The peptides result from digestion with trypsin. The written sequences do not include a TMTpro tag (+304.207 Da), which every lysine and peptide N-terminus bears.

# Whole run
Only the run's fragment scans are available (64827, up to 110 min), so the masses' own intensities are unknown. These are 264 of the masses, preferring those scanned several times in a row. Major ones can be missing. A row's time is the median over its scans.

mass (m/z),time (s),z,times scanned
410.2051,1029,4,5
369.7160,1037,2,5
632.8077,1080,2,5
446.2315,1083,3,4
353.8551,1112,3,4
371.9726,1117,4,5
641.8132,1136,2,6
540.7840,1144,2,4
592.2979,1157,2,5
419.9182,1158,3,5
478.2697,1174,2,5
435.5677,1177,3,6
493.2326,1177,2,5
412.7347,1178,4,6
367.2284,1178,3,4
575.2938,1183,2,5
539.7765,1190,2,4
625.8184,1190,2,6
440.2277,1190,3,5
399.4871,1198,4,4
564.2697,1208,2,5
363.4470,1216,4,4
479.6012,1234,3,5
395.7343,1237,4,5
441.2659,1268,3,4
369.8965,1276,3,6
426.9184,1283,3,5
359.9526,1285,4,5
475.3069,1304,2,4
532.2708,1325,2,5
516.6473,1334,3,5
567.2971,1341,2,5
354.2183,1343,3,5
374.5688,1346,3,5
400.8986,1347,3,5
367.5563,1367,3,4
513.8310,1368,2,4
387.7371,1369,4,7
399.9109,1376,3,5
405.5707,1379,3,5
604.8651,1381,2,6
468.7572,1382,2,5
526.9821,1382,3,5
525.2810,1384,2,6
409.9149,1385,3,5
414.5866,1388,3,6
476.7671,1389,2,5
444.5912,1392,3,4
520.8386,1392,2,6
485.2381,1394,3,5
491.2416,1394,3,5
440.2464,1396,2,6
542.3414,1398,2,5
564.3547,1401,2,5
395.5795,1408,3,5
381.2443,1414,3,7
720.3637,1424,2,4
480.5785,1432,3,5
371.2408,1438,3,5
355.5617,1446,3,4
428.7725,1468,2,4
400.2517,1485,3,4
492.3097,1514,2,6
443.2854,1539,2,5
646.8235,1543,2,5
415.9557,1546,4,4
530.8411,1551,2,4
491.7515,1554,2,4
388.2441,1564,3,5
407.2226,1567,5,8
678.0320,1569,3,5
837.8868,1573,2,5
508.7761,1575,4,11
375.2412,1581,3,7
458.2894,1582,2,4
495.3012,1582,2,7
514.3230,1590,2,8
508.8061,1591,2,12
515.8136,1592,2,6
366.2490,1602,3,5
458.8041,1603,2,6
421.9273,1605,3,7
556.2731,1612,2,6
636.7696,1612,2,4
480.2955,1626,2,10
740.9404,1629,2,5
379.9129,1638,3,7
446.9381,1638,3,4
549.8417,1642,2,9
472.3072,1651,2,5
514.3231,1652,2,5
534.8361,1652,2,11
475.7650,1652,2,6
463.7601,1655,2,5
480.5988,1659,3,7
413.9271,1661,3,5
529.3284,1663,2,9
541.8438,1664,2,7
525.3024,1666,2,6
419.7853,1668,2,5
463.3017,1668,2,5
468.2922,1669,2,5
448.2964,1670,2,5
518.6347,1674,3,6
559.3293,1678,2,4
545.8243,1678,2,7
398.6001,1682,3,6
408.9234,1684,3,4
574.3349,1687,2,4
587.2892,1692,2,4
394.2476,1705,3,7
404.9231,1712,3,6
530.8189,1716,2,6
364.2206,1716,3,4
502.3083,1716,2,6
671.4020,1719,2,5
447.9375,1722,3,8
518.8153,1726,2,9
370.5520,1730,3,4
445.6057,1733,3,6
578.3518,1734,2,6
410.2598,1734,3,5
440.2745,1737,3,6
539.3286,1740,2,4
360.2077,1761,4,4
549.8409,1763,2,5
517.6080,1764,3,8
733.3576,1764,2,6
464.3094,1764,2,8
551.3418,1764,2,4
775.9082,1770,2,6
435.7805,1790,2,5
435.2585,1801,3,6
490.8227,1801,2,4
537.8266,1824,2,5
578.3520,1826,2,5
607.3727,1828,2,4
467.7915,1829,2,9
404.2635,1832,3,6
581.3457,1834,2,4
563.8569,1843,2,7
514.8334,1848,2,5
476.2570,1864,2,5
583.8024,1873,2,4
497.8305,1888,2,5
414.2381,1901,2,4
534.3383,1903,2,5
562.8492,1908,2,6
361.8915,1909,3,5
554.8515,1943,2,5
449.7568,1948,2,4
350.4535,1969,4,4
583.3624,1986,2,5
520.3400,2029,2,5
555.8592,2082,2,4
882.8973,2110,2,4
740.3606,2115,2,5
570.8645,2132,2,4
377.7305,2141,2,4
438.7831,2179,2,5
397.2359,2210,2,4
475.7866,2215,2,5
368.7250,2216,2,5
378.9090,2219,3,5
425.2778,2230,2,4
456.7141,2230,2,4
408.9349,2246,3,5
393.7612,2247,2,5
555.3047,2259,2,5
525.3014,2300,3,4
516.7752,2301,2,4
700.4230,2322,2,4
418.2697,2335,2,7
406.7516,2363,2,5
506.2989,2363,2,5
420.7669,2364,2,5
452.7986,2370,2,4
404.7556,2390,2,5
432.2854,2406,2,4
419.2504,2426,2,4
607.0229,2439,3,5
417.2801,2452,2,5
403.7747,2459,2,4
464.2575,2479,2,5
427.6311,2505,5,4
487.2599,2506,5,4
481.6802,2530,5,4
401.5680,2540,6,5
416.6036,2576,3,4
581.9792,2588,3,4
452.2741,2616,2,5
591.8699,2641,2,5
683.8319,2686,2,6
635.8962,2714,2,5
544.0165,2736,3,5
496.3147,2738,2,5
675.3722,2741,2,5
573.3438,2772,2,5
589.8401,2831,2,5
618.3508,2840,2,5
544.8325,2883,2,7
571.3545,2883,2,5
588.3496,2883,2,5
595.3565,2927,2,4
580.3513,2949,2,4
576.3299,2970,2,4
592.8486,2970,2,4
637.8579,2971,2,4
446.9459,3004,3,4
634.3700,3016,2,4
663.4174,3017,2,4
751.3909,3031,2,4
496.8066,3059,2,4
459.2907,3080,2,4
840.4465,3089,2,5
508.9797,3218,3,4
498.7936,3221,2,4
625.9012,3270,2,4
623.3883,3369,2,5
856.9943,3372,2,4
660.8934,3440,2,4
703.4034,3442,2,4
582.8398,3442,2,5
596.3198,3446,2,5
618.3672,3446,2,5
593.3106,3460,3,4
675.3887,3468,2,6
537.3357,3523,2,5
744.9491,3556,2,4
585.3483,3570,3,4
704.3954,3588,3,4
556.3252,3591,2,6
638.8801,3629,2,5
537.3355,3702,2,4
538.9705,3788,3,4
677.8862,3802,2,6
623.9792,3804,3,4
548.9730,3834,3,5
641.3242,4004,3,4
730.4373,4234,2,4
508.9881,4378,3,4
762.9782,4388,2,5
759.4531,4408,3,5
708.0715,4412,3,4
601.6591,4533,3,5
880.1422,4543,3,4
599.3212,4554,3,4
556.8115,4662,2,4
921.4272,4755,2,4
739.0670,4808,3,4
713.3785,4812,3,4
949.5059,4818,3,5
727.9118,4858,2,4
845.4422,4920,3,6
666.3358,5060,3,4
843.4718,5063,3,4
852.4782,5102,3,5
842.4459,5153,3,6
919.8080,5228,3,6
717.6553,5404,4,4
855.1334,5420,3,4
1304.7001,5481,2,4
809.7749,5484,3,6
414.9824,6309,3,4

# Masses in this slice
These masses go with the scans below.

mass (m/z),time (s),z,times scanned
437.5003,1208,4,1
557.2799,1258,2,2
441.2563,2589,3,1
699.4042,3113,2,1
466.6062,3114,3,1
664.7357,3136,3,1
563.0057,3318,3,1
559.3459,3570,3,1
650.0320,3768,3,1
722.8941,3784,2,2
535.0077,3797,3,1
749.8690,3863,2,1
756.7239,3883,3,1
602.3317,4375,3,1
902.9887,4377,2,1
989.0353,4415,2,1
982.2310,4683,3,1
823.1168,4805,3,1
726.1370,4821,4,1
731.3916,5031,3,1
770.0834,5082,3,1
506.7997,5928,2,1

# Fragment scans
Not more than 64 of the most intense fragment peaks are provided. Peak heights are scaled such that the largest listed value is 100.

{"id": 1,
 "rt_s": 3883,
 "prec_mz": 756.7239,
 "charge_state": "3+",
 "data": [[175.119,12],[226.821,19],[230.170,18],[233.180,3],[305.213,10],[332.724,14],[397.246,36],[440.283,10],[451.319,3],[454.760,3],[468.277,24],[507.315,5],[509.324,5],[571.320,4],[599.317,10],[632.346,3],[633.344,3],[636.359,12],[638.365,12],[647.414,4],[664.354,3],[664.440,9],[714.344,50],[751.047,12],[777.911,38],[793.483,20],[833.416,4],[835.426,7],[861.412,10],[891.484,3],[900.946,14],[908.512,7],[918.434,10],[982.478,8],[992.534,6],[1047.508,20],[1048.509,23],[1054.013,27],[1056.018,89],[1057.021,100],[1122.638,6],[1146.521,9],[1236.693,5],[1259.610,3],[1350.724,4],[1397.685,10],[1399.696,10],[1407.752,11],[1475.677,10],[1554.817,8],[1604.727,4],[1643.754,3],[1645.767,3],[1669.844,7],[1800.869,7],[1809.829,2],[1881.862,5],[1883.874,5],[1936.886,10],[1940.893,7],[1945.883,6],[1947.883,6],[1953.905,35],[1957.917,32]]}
Fragment ions: 175.119 -> y1, 664.440 -> y3, 332.724 -> y3^2, 793.483 -> y4, 397.246 -> y4^2, 908.512 -> y5, 454.760 -> y5^2, 1122.638 -> y7, 1236.693 -> y8, 1350.724 -> y9, 1407.752 -> y10, 1554.817 -> y11, 777.911 -> y11^2, 1669.844 -> y12, 835.426 -> y12^2, 1800.869 -> y13, 900.946 -> y13^2, 468.277 -> b1, 599.317 -> b2, 714.344 -> b3, 861.412 -> b4, 918.434 -> b5, 1146.521 -> b7, 1259.610 -> b8, 1475.677 -> b10, 1604.727 -> b11, 647.414 -> y3-NH3, 891.484 -> y5-NH3, 992.534 -> y6-NH3, 440.283 -> a1, 571.320 -> a2, 833.416 -> a4, 751.047 -> precursor-NH3^3, 305.213 -> intact tag
Interpretation: YMDFGNNLTDEGKR
Assignment confidence: confident

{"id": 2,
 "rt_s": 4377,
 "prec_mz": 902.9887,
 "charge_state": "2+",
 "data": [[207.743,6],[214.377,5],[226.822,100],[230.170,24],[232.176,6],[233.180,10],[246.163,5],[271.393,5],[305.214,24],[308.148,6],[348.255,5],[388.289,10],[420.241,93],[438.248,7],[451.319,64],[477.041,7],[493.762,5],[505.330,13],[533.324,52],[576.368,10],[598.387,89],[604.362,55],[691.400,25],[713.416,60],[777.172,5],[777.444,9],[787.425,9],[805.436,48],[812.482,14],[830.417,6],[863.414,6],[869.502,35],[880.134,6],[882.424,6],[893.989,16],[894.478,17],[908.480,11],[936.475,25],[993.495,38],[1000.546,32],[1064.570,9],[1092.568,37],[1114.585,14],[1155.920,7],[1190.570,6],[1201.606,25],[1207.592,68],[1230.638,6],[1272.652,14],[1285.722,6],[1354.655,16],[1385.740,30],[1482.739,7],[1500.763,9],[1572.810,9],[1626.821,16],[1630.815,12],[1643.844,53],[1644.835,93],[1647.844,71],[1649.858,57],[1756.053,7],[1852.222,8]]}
Fragment ions: 451.319 -> y1, 598.387 -> y2, 713.416 -> y3, 812.482 -> y4, 869.502 -> y5, 1000.546 -> y6, 1114.585 -> y7, 1272.652 -> y9, 1385.740 -> y10, 420.241 -> b1, 533.324 -> b2, 604.362 -> b3, 691.400 -> b4, 805.436 -> b5, 936.475 -> b6, 993.495 -> b7, 1092.568 -> b8, 1207.592 -> b9, 1354.655 -> b10, 787.425 -> b5-H2O, 1190.570 -> b9-NH3, 505.330 -> a2, 576.368 -> a3, 777.444 -> a5, 908.480 -> a6, 1064.570 -> a8, 893.989 -> precursor-H2O^2, 894.478 -> precursor-NH3^2, 305.214 -> intact tag
Interpretation: DLASNMGVDFK
Assignment confidence: confident

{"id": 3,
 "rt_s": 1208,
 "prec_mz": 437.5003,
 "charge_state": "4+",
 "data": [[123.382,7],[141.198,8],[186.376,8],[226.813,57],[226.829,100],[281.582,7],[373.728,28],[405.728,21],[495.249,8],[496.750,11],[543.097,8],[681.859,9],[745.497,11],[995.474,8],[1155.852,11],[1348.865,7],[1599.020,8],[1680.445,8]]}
Fragment ions: no assignments
Interpretation: not identified

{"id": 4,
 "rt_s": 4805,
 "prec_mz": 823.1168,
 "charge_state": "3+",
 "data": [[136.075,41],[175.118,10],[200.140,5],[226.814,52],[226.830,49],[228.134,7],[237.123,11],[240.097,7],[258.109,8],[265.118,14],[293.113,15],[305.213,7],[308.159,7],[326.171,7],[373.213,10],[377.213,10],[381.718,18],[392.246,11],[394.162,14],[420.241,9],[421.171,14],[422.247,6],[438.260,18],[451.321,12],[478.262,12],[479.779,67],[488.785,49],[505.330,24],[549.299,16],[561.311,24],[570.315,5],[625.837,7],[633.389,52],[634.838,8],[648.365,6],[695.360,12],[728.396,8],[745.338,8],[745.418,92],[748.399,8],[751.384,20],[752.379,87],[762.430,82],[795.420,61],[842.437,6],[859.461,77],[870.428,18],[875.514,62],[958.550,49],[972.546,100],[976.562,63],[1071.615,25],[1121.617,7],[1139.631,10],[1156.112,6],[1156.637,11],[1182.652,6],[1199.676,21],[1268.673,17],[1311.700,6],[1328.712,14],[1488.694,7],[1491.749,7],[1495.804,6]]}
Fragment ions: 175.118 -> y1, 377.213 -> y3, 478.262 -> y4, 549.299 -> y5, 648.365 -> y6, 745.418 -> y7, 373.213 -> y7^2, 859.461 -> y8, 972.546 -> y9, 1071.615 -> y10, 1199.676 -> y11, 1328.712 -> y12, 392.246 -> b1, 505.330 -> b2, 633.389 -> b3, 762.430 -> b4, 875.514 -> b5, 976.562 -> b6, 1139.631 -> b7, 1268.673 -> b8, 1495.804 -> b10, 728.396 -> y7-NH3, 842.437 -> y8-NH3, 1182.652 -> y11-NH3, 1311.700 -> y12-NH3, 958.550 -> b6-H2O, 1121.617 -> b7-H2O, 200.140 -> internal QV-CO, 228.134 -> internal QV, 237.123 -> internal TY-CO, 240.097 -> internal QE-H2O, 258.109 -> internal QE, 265.118 -> internal TY, 293.113 -> internal YE, 394.162 -> internal TYE, 421.171 -> internal YEQ, 136.075 -> immonium Y, 305.213 -> intact tag
Interpretation: SLQELTYEQVINPVATTTR
Assignment confidence: confident

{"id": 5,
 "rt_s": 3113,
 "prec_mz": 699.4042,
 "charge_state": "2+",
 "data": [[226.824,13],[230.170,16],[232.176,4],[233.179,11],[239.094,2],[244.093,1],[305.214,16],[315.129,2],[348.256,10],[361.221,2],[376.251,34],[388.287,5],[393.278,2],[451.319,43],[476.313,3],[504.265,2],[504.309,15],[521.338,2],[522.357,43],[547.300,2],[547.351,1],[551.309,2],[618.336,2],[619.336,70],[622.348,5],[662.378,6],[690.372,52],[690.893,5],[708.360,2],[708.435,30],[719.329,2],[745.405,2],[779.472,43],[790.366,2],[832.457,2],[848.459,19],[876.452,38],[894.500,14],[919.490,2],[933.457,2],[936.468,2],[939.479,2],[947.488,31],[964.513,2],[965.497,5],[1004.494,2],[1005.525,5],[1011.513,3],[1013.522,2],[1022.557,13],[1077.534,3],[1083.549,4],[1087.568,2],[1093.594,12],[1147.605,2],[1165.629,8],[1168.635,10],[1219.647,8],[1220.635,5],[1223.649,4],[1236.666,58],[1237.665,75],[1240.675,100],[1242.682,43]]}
Fragment ions: 451.319 -> y1, 522.357 -> y2, 708.435 -> y3, 779.472 -> y4, 894.500 -> y5, 1022.557 -> y6, 376.251 -> b1, 504.309 -> b2, 619.336 -> b3, 690.372 -> b4, 876.452 -> b5, 947.488 -> b6, 1005.525 -> y6-NH3, 348.256 -> a1, 476.313 -> a2, 662.378 -> a4, 848.459 -> a5, 919.490 -> a6, 690.893 -> precursor-NH3^2, 244.093 -> internal QD, 315.129 -> internal QDA, 305.214 -> intact tag
Interpretation: AQDAWAK
Assignment confidence: confident

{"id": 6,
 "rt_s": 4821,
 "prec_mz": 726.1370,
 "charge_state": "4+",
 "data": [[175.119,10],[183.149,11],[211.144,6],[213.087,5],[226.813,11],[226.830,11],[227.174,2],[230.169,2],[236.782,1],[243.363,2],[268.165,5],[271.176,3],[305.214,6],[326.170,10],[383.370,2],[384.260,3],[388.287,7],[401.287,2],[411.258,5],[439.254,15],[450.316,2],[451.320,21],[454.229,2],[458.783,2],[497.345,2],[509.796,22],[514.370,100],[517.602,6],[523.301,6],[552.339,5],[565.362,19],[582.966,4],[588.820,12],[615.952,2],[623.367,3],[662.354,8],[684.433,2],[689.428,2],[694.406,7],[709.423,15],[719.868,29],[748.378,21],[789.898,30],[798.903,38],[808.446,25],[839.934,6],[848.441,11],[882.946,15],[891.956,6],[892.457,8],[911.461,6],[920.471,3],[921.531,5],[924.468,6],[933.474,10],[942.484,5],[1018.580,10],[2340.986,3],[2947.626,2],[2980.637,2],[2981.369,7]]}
Fragment ions: 451.320 -> y1, 565.362 -> y2, 694.406 -> y3, 808.446 -> y5, 921.531 -> y6, 1018.580 -> y7, 509.796 -> y7^2, 689.428 -> b3, 458.783 -> b6^2, 523.301 -> b7^2, 588.820 -> b8^2, 662.354 -> b9^2, 719.868 -> b10^2, 748.378 -> b11^2, 798.903 -> b12^2, 848.441 -> b13^2, 891.956 -> b14^2, 942.484 -> b15^2, 920.471 -> y15-NH3^2, 789.898 -> b12-H2O^2, 839.934 -> b13-NH3^2, 882.946 -> b14-H2O^2, 933.474 -> b15-H2O^2, 183.149 -> internal PL-CO, 211.144 -> internal PL, 268.165 -> internal PLG, 454.229 -> internal PLGGE, 305.214 -> intact tag, 892.457 -> b14^2 M+1
Interpretation: IRDGLGEMFDGTVSTPLGGENK
Assignment confidence: confident

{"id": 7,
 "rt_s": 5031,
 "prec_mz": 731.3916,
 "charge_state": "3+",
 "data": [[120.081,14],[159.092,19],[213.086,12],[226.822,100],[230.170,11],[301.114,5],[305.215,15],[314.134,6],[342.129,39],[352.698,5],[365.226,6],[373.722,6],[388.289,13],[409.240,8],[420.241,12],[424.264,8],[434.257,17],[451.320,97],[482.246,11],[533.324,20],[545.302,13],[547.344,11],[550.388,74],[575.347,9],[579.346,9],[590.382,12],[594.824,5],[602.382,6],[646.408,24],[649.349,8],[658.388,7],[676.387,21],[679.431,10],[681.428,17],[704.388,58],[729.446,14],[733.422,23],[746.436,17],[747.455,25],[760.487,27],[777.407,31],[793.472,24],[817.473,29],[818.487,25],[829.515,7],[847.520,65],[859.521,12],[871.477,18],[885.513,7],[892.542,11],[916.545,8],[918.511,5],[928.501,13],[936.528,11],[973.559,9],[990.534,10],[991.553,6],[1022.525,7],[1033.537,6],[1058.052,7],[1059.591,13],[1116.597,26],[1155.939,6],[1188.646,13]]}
Fragment ions: 545.302 -> y5, 658.388 -> y6, 885.513 -> y8, 1059.591 -> y10, 1116.597 -> y11, 434.257 -> b1, 649.349 -> b3, 777.407 -> b4, 159.092 -> immonium W, 305.215 -> intact tag
Interpretation: EQSQWLGSSNLLGEALR
Assignment confidence: probable
Further peaks fit a co-eluting peptide: EIELEDKFENMGAQMVK, 4+, precursor 731.65. Ions: 451.320 -> y1, 547.344 -> b2, 550.388 -> y2, 676.387 -> b3, 681.428 -> y3, 918.511 -> b5, 1033.537 -> b6

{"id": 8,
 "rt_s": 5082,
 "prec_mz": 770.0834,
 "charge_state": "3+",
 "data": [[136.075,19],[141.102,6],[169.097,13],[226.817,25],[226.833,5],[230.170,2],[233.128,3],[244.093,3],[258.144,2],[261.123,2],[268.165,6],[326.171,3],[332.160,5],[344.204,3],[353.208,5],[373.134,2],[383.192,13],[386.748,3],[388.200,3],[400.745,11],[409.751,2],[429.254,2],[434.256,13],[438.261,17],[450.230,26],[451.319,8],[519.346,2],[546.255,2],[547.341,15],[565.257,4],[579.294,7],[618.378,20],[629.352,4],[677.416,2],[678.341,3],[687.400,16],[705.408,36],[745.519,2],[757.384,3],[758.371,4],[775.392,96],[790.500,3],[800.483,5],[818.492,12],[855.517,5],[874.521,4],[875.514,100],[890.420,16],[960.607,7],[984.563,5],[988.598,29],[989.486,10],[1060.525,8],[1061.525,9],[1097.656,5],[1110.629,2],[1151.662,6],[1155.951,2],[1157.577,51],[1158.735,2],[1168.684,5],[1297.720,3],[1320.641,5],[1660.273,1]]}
Fragment ions: 450.230 -> y4, 565.257 -> y5, 678.341 -> y6, 775.392 -> y7, 388.200 -> y7^2, 890.420 -> y8, 989.486 -> y9, 1060.525 -> y10, 1157.577 -> y11, 579.294 -> y11^2, 1320.641 -> y12, 434.256 -> b1, 547.341 -> b2, 618.378 -> b3, 705.408 -> b4, 818.492 -> b5, 875.514 -> b6, 988.598 -> b7, 1151.662 -> b8, 757.384 -> y7-H2O, 758.371 -> y7-NH3, 687.400 -> b4-H2O, 800.483 -> b5-H2O, 519.346 -> a2, 677.416 -> a4, 790.500 -> a5, 960.607 -> a7, 141.102 -> internal PA-CO, 169.097 -> internal PA, 233.128 -> internal YP-CO, 258.144 -> internal SLG, 261.123 -> internal YP, 268.165 -> internal PAV, 326.171 -> internal DPL, 332.160 -> internal YPA, 383.192 -> internal PAVD, 136.075 -> immonium Y, 1061.525 -> y10 M+1
Interpretation: Q(deam)IASLGIYPAVDPLDSTSR
Assignment confidence: confident

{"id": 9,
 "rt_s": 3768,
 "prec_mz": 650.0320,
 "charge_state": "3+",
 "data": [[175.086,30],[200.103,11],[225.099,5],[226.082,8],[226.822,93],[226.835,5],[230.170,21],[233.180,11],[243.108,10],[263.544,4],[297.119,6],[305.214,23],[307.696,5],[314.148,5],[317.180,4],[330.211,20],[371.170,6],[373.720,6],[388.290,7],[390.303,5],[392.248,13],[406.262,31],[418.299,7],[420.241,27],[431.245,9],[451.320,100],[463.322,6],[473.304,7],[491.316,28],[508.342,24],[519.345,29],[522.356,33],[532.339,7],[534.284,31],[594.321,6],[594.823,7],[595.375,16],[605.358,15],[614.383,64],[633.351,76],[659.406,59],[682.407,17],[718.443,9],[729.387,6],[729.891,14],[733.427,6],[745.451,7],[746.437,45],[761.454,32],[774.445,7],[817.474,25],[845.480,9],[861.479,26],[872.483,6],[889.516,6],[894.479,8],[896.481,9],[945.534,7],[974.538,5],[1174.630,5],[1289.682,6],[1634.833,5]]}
Fragment ions: 451.320 -> y1, 522.356 -> y2, 330.211 -> y3^2, 774.445 -> y4, 845.480 -> y5, 729.387 -> y10^2, 392.248 -> b1, 491.316 -> b2, 659.406 -> b4, 861.479 -> b5, 1174.630 -> b8, 1289.682 -> b9, 473.304 -> b2-H2O, 463.322 -> a2, 974.538 -> precursor^2, 371.170 -> internal PAW(ox), 305.214 -> intact tag
Interpretation: SVPAW(ox)LEADHAK
Assignment confidence: likely
Could also be: SVP(ox)AWLEADHAK (unlikely)
Same sequence; the site is what is uncertain.

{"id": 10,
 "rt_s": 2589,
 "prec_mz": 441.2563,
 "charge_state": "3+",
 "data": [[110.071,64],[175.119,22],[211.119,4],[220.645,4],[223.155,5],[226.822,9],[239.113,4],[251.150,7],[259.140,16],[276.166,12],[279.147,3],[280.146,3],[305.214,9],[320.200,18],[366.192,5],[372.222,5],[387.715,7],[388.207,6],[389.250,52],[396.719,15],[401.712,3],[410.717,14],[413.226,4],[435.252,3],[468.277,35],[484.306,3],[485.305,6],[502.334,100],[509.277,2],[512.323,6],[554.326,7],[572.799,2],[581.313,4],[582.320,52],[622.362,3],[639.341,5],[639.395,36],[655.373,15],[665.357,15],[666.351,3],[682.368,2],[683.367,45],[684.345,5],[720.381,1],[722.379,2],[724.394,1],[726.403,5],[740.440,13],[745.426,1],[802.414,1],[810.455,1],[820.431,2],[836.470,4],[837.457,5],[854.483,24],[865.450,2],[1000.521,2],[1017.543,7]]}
Fragment ions: 175.119 -> y1, 276.166 -> y2, 389.250 -> y3, 502.334 -> y4, 639.395 -> y5, 320.200 -> y5^2, 740.440 -> y6, 854.483 -> y7, 468.277 -> b1, 582.320 -> b2, 683.367 -> b3, 820.431 -> b4, 410.717 -> b4^2, 259.140 -> y2-NH3, 372.222 -> y3-NH3, 485.305 -> y4-NH3, 622.362 -> y5-NH3, 836.470 -> y7-H2O, 837.457 -> y7-NH3, 665.357 -> b3-H2O, 802.414 -> b4-H2O, 401.712 -> b4-H2O^2, 554.326 -> a2, 655.373 -> a3, 435.252 -> precursor-H2O^3, 211.119 -> internal TH-CO, 223.155 -> internal HL-CO, 239.113 -> internal TH, 251.150 -> internal HL, 110.071 -> immonium H, 305.214 -> intact tag
Interpretation: YNTHLITR
Assignment confidence: confident

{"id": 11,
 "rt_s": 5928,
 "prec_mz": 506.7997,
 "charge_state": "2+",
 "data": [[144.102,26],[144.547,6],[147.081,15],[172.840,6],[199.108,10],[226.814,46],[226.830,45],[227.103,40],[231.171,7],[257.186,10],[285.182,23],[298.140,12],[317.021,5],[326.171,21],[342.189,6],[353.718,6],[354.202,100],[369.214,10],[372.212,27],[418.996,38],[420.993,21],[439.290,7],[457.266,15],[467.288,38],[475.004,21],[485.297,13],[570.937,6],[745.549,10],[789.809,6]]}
Fragment ions: no assignments
Interpretation: unassigned

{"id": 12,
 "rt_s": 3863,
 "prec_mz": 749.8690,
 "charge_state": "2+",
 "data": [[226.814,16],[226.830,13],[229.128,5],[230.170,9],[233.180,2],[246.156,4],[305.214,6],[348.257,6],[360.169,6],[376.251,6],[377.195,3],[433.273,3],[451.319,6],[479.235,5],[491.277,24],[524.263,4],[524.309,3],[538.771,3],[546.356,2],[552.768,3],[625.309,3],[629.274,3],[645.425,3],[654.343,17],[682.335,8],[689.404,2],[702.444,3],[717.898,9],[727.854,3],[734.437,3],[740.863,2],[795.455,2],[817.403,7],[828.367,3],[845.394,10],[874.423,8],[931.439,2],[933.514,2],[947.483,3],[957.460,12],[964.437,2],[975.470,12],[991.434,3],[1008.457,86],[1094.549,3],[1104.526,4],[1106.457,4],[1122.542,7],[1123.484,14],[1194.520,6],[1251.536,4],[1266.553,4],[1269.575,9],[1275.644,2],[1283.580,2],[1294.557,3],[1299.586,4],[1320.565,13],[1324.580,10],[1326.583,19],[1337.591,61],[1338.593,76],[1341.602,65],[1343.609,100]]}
Fragment ions: 246.156 -> y2, 377.195 -> y3, 524.263 -> y4, 625.309 -> y5, 682.335 -> y6, 845.394 -> y7, 1008.457 -> y8, 1123.484 -> y9, 376.251 -> b1, 491.277 -> b2, 654.343 -> b3, 817.403 -> b4, 874.423 -> b5, 975.470 -> b6, 1122.542 -> b7, 229.128 -> y2-NH3, 360.169 -> y3-NH3, 828.367 -> y7-NH3, 991.434 -> y8-NH3, 1106.457 -> y9-NH3, 957.460 -> b6-H2O, 1104.526 -> b7-H2O, 348.257 -> a1, 1094.549 -> a7, 740.863 -> precursor-H2O^2, 305.214 -> intact tag
Interpretation: ADYYGTFMAR
Assignment confidence: confident

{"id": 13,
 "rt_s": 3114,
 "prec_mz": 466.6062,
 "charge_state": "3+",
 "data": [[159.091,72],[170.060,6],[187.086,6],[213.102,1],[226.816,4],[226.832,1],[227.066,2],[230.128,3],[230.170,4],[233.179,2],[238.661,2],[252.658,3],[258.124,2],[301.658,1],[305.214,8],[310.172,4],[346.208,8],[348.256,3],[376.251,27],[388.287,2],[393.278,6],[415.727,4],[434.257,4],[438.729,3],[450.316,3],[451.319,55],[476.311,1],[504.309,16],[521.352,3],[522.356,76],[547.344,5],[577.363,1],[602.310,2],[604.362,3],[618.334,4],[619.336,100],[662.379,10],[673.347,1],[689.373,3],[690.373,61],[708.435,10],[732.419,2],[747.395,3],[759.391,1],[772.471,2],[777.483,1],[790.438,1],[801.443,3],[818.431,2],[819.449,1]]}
Same neutral mass as scan 5, in a different charge state and at about the same time. The peaks in common include that scan's b1, b2, b3, b4, y1, y2 and y3.
Fragment ions: 451.319 -> y1, 522.356 -> y2, 708.435 -> y3, 376.251 -> b1, 504.309 -> b2, 619.336 -> b3, 690.373 -> b4, 346.208 -> y3-NH3^2, 602.310 -> b3-NH3, 673.347 -> b4-NH3, 348.256 -> a1, 476.311 -> a2, 662.379 -> a4, 230.128 -> internal AW-CO, 258.124 -> internal AW, 159.091 -> immonium W, 305.214 -> intact tag
Interpretation: AQDAWAK
Assignment confidence: confident

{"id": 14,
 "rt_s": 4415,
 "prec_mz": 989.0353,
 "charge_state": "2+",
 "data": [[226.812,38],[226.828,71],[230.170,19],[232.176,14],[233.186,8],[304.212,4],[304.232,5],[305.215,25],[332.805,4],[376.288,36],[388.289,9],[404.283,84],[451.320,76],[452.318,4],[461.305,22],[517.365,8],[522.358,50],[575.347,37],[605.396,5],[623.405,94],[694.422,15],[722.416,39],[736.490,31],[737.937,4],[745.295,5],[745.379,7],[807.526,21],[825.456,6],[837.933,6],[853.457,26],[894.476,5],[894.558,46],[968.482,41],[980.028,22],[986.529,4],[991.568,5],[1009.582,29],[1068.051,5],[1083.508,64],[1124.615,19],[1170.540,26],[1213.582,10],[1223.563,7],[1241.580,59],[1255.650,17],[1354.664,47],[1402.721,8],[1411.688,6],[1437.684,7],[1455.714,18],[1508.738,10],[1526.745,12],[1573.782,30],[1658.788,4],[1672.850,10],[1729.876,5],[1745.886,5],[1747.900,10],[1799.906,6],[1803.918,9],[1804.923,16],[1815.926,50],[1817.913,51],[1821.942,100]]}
Fragment ions: 451.320 -> y1, 522.358 -> y2, 623.405 -> y3, 736.490 -> y4, 807.526 -> y5, 894.558 -> y6, 1009.582 -> y7, 1124.615 -> y8, 1255.650 -> y9, 1402.721 -> y10, 1573.782 -> y12, 404.283 -> b1, 461.305 -> b2, 575.347 -> b3, 722.416 -> b4, 853.457 -> b5, 968.482 -> b6, 1083.508 -> b7, 1170.540 -> b8, 1241.580 -> b9, 1354.664 -> b10, 1455.714 -> b11, 1526.745 -> b12, 605.396 -> y3-H2O, 991.568 -> y7-H2O, 1223.563 -> b9-H2O, 1508.738 -> b12-H2O, 376.288 -> a1, 694.422 -> a4, 825.456 -> a5, 1213.582 -> a9, 980.028 -> precursor-H2O^2, 305.215 -> intact tag
Interpretation: VGNFMDDSAITAK
Assignment confidence: confident

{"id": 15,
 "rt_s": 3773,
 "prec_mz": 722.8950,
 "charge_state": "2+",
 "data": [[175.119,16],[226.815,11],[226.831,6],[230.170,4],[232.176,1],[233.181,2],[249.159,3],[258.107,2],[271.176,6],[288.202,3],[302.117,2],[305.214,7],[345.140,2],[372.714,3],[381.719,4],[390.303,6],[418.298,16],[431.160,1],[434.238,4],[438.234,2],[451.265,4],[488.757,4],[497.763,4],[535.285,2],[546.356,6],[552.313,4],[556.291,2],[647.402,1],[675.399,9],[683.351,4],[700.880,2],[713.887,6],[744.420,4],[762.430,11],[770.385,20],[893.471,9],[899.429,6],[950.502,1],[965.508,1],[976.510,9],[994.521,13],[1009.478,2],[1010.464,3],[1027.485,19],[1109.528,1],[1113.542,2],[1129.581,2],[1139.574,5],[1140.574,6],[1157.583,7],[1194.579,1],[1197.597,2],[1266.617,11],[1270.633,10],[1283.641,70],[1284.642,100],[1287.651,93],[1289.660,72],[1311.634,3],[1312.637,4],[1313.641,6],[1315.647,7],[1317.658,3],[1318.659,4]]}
Fragment ions: 175.119 -> y1, 288.202 -> y2, 451.265 -> y3, 552.313 -> y4, 683.351 -> y5, 770.385 -> y6, 899.429 -> y7, 1027.485 -> y8, 418.298 -> b1, 546.356 -> b2, 675.399 -> b3, 762.430 -> b4, 893.471 -> b5, 994.521 -> b6, 1157.583 -> b7, 271.176 -> y2-NH3, 434.238 -> y3-NH3, 535.285 -> y4-NH3, 1009.478 -> y8-H2O, 1010.464 -> y8-NH3, 744.420 -> b4-H2O, 976.510 -> b6-H2O, 1139.574 -> b7-H2O, 390.303 -> a1, 647.402 -> a3, 1129.581 -> a7, 713.887 -> precursor-H2O^2, 345.140 -> internal QES, 305.214 -> intact tag, 1140.574 -> b7-H2O M+1
Interpretation: LQESMTYIR
Assignment confidence: confident

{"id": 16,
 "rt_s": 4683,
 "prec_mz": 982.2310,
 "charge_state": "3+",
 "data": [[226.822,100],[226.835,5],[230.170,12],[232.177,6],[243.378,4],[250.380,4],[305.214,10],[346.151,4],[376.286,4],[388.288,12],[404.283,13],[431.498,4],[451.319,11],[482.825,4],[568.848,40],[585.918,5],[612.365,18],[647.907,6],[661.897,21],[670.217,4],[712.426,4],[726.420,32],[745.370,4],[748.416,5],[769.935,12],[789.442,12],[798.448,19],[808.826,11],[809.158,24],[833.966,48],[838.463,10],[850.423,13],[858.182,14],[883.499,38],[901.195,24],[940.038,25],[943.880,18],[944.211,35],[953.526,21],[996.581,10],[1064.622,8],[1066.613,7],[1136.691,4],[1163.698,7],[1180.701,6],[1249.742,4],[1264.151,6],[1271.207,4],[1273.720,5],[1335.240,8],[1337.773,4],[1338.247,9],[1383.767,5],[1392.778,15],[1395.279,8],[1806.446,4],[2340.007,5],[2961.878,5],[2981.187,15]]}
Fragment ions: 953.526 -> y5, 1066.613 -> y6, 1271.207 -> y18^2, 404.283 -> b1, 482.825 -> b3^2, 1136.691 -> b5, 568.848 -> b5^2, 612.365 -> b6^2, 661.897 -> b7^2, 726.420 -> b8^2, 769.935 -> b9^2, 798.448 -> b10^2, 833.966 -> b11^2, 883.499 -> b12^2, 940.038 -> b13^2, 996.581 -> b14^2, 789.442 -> b10-H2O^2, 376.286 -> a1, 838.463 -> internal KFEE, 305.214 -> intact tag
Interpretation: VKQGDSVESGAVLIKFEEP
Assignment confidence: confident

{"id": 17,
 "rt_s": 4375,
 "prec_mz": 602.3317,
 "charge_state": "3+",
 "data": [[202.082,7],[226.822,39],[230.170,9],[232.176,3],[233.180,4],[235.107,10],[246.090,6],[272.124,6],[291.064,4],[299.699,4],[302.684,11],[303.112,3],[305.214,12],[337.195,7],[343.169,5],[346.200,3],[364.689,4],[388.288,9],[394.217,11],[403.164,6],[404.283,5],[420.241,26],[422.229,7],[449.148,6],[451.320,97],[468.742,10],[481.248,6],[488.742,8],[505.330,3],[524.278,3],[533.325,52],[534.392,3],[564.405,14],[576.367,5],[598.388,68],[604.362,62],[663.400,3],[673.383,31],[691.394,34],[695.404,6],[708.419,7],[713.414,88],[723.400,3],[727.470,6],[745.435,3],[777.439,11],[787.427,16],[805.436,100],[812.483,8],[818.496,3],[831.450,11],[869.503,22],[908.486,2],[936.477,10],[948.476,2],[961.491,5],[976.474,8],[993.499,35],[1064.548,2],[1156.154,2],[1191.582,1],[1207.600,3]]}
The same neutral mass as scan 2, in a different charge state and at about the same time. Recurring here: that scan's b6, b7, b9, y1, y2, y3, y4 and y5.
Fragment ions: 451.320 -> y1, 598.388 -> y2, 299.699 -> y2^2, 713.414 -> y3, 812.483 -> y4, 869.503 -> y5, 420.241 -> b1, 533.325 -> b2, 604.362 -> b3, 691.394 -> b4, 805.436 -> b5, 936.477 -> b6, 993.499 -> b7, 1207.600 -> b9, 695.404 -> y3-H2O, 673.383 -> b4-H2O, 787.427 -> b5-H2O, 976.474 -> b7-NH3, 505.330 -> a2, 576.367 -> a3, 663.400 -> a4, 777.439 -> a5, 908.486 -> a6, 202.082 -> internal SN, 246.090 -> internal NM, 272.124 -> internal GVD, 303.112 -> internal NMG, 403.164 -> internal MGVD, 305.214 -> intact tag
Interpretation: DLASNMGVDFK
Assignment confidence: confident

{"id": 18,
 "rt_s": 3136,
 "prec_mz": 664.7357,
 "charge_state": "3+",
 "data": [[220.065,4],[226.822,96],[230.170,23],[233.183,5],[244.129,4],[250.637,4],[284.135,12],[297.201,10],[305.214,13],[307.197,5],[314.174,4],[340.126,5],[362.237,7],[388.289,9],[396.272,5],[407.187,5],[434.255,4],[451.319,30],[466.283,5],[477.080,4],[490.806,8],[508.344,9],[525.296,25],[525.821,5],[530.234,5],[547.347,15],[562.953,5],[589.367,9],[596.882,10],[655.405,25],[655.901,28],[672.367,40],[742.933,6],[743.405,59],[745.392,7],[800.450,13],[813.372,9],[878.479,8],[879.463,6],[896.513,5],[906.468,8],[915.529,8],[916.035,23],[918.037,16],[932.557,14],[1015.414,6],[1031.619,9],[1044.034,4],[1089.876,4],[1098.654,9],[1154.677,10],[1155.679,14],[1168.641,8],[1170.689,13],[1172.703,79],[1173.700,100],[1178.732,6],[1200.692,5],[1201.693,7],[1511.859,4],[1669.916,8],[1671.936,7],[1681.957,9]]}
Fragment ions: 451.319 -> y1, 508.344 -> y2, 800.450 -> y4, 434.255 -> b1, 490.806 -> b3^2, 547.347 -> b4^2, 596.882 -> b5^2, 742.933 -> b7^2, 305.214 -> intact tag
Interpretation: ENKIVYEGK
Assignment confidence: probable

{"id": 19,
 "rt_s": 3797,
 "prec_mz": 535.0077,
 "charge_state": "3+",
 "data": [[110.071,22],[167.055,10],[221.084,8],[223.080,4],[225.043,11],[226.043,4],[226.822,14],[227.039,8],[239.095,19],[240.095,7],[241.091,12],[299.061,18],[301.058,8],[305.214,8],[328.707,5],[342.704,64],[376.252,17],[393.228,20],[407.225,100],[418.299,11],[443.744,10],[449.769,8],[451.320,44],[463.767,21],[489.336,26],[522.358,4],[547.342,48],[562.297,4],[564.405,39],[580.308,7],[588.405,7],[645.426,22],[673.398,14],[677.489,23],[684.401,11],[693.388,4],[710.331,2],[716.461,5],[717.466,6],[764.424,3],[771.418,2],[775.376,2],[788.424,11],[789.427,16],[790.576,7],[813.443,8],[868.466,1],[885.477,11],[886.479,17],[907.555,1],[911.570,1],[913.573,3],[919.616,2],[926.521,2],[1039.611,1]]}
Fragment ions: 451.320 -> y1, 564.405 -> y2, 677.489 -> y3, 790.576 -> y4, 919.616 -> y5, 418.299 -> b1, 547.342 -> b2, 684.401 -> b3, 342.704 -> b3^2, 813.443 -> b4, 407.225 -> b4^2, 926.521 -> b5, 463.767 -> b5^2, 1039.611 -> b6, 110.071 -> immonium H, 305.214 -> intact tag
Interpretation: IEHEIIIK
Assignment confidence: confident
Further peaks fit a co-eluting peptide: ALVGAPDGSQIIR, 3+, precursor 534.32. Ions: 489.336 -> b2, 588.405 -> b3, 645.426 -> b4, 673.398 -> y6, 716.461 -> b5, 788.424 -> y7, 885.477 -> y8

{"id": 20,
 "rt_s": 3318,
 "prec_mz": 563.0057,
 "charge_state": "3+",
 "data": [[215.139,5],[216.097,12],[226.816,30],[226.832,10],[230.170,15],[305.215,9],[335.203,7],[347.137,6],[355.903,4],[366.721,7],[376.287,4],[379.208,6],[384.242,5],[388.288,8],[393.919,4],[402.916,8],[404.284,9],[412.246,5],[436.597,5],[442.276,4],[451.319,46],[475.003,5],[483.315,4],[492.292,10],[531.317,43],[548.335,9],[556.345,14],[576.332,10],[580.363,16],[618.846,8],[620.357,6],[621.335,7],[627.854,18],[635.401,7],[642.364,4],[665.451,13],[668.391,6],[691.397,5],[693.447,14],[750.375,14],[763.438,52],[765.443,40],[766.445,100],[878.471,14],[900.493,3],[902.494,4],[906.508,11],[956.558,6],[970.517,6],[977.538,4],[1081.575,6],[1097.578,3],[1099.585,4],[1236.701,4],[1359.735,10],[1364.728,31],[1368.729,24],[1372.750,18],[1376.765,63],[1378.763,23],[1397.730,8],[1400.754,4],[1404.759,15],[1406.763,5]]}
Fragment ions: 451.319 -> y1, 580.363 -> y2, 693.447 -> y3, 556.345 -> y6^2, 642.364 -> y8^2, 404.284 -> b1, 576.332 -> b3, 366.721 -> b4^2, 1236.701 -> b8, 618.846 -> b8^2, 878.471 -> b5-NH3, 977.538 -> b6-NH3, 376.287 -> a1, 548.335 -> a3, 305.215 -> intact tag
Interpretation: VGDRYVLEK
Assignment confidence: confident

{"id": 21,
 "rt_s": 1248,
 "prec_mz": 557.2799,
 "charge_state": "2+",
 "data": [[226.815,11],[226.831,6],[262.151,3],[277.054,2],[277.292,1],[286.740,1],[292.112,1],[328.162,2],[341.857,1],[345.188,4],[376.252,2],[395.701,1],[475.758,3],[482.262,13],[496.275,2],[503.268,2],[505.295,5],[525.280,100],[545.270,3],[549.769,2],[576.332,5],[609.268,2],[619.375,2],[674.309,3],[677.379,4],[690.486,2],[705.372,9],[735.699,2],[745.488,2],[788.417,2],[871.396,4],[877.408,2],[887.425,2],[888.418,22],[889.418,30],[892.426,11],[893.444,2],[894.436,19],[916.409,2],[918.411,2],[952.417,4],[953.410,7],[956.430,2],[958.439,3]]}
Fragment ions: 262.151 -> y2, 609.268 -> y5, 376.252 -> b1, 505.295 -> b2, 576.332 -> b3, 705.372 -> b4, 345.188 -> y3-CH4SO, 545.270 -> y5-CH4SO, 674.309 -> y6-CH4SO, 788.417 -> b5-CH4SO, 677.379 -> a4, 525.280 -> precursor-CH4SO^2
Interpretation: AEAEM(ox)SR
Assignment confidence: probable

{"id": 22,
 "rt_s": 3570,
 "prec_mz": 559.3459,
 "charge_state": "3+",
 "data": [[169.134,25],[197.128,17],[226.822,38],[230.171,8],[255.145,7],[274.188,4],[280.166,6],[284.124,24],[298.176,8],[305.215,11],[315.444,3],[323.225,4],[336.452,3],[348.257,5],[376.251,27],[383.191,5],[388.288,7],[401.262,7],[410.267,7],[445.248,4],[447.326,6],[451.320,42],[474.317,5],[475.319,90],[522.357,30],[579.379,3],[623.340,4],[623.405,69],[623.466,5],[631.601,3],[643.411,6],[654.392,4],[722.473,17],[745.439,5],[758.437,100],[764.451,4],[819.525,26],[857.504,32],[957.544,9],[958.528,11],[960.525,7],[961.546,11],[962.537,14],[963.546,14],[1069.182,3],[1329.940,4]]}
Fragment ions: 451.320 -> y1, 522.357 -> y2, 623.405 -> y3, 722.473 -> y4, 819.525 -> y5, 410.267 -> y5^2, 376.251 -> b1, 475.319 -> b2, 643.411 -> b4, 758.437 -> b5, 857.504 -> b6, 401.262 -> y5-H2O^2, 348.257 -> a1, 447.326 -> a2, 169.134 -> internal VP-CO, 197.128 -> internal VP, 280.166 -> internal PVT-H2O, 284.124 -> internal PAD, 298.176 -> internal PVT, 383.191 -> internal VPAD, 305.215 -> intact tag
Interpretation: AVPADVPVTAK
Assignment confidence: confident

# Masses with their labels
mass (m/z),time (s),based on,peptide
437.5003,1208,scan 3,unknown
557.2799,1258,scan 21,AEAEM(ox)SR
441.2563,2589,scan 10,YNTHLITR
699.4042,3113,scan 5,AQDAWAK
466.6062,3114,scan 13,AQDAWAK
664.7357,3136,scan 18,ENKIVYEGK
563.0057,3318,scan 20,VGDRYVLEK
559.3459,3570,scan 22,AVPADVPVTAK
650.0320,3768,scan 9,SVPAW(ox)LEADHAK (uncertain)
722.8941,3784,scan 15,LQESMTYIR
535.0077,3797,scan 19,IEHEIIIK
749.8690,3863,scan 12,ADYYGTFMAR
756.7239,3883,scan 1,YMDFGNNLTDEGKR
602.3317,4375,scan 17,DLASNMGVDFK
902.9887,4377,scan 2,DLASNMGVDFK
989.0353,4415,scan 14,VGNFMDDSAITAK
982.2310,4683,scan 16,VKQGDSVESGAVLIKFEEP
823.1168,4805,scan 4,SLQELTYEQVINPVATTTR
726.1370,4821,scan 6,IRDGLGEMFDGTVSTPLGGENK
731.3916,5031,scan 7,EQSQWLGSSNLLGEALR
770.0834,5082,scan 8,Q(deam)IASLGIYPAVDPLDSTSR
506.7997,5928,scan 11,unknown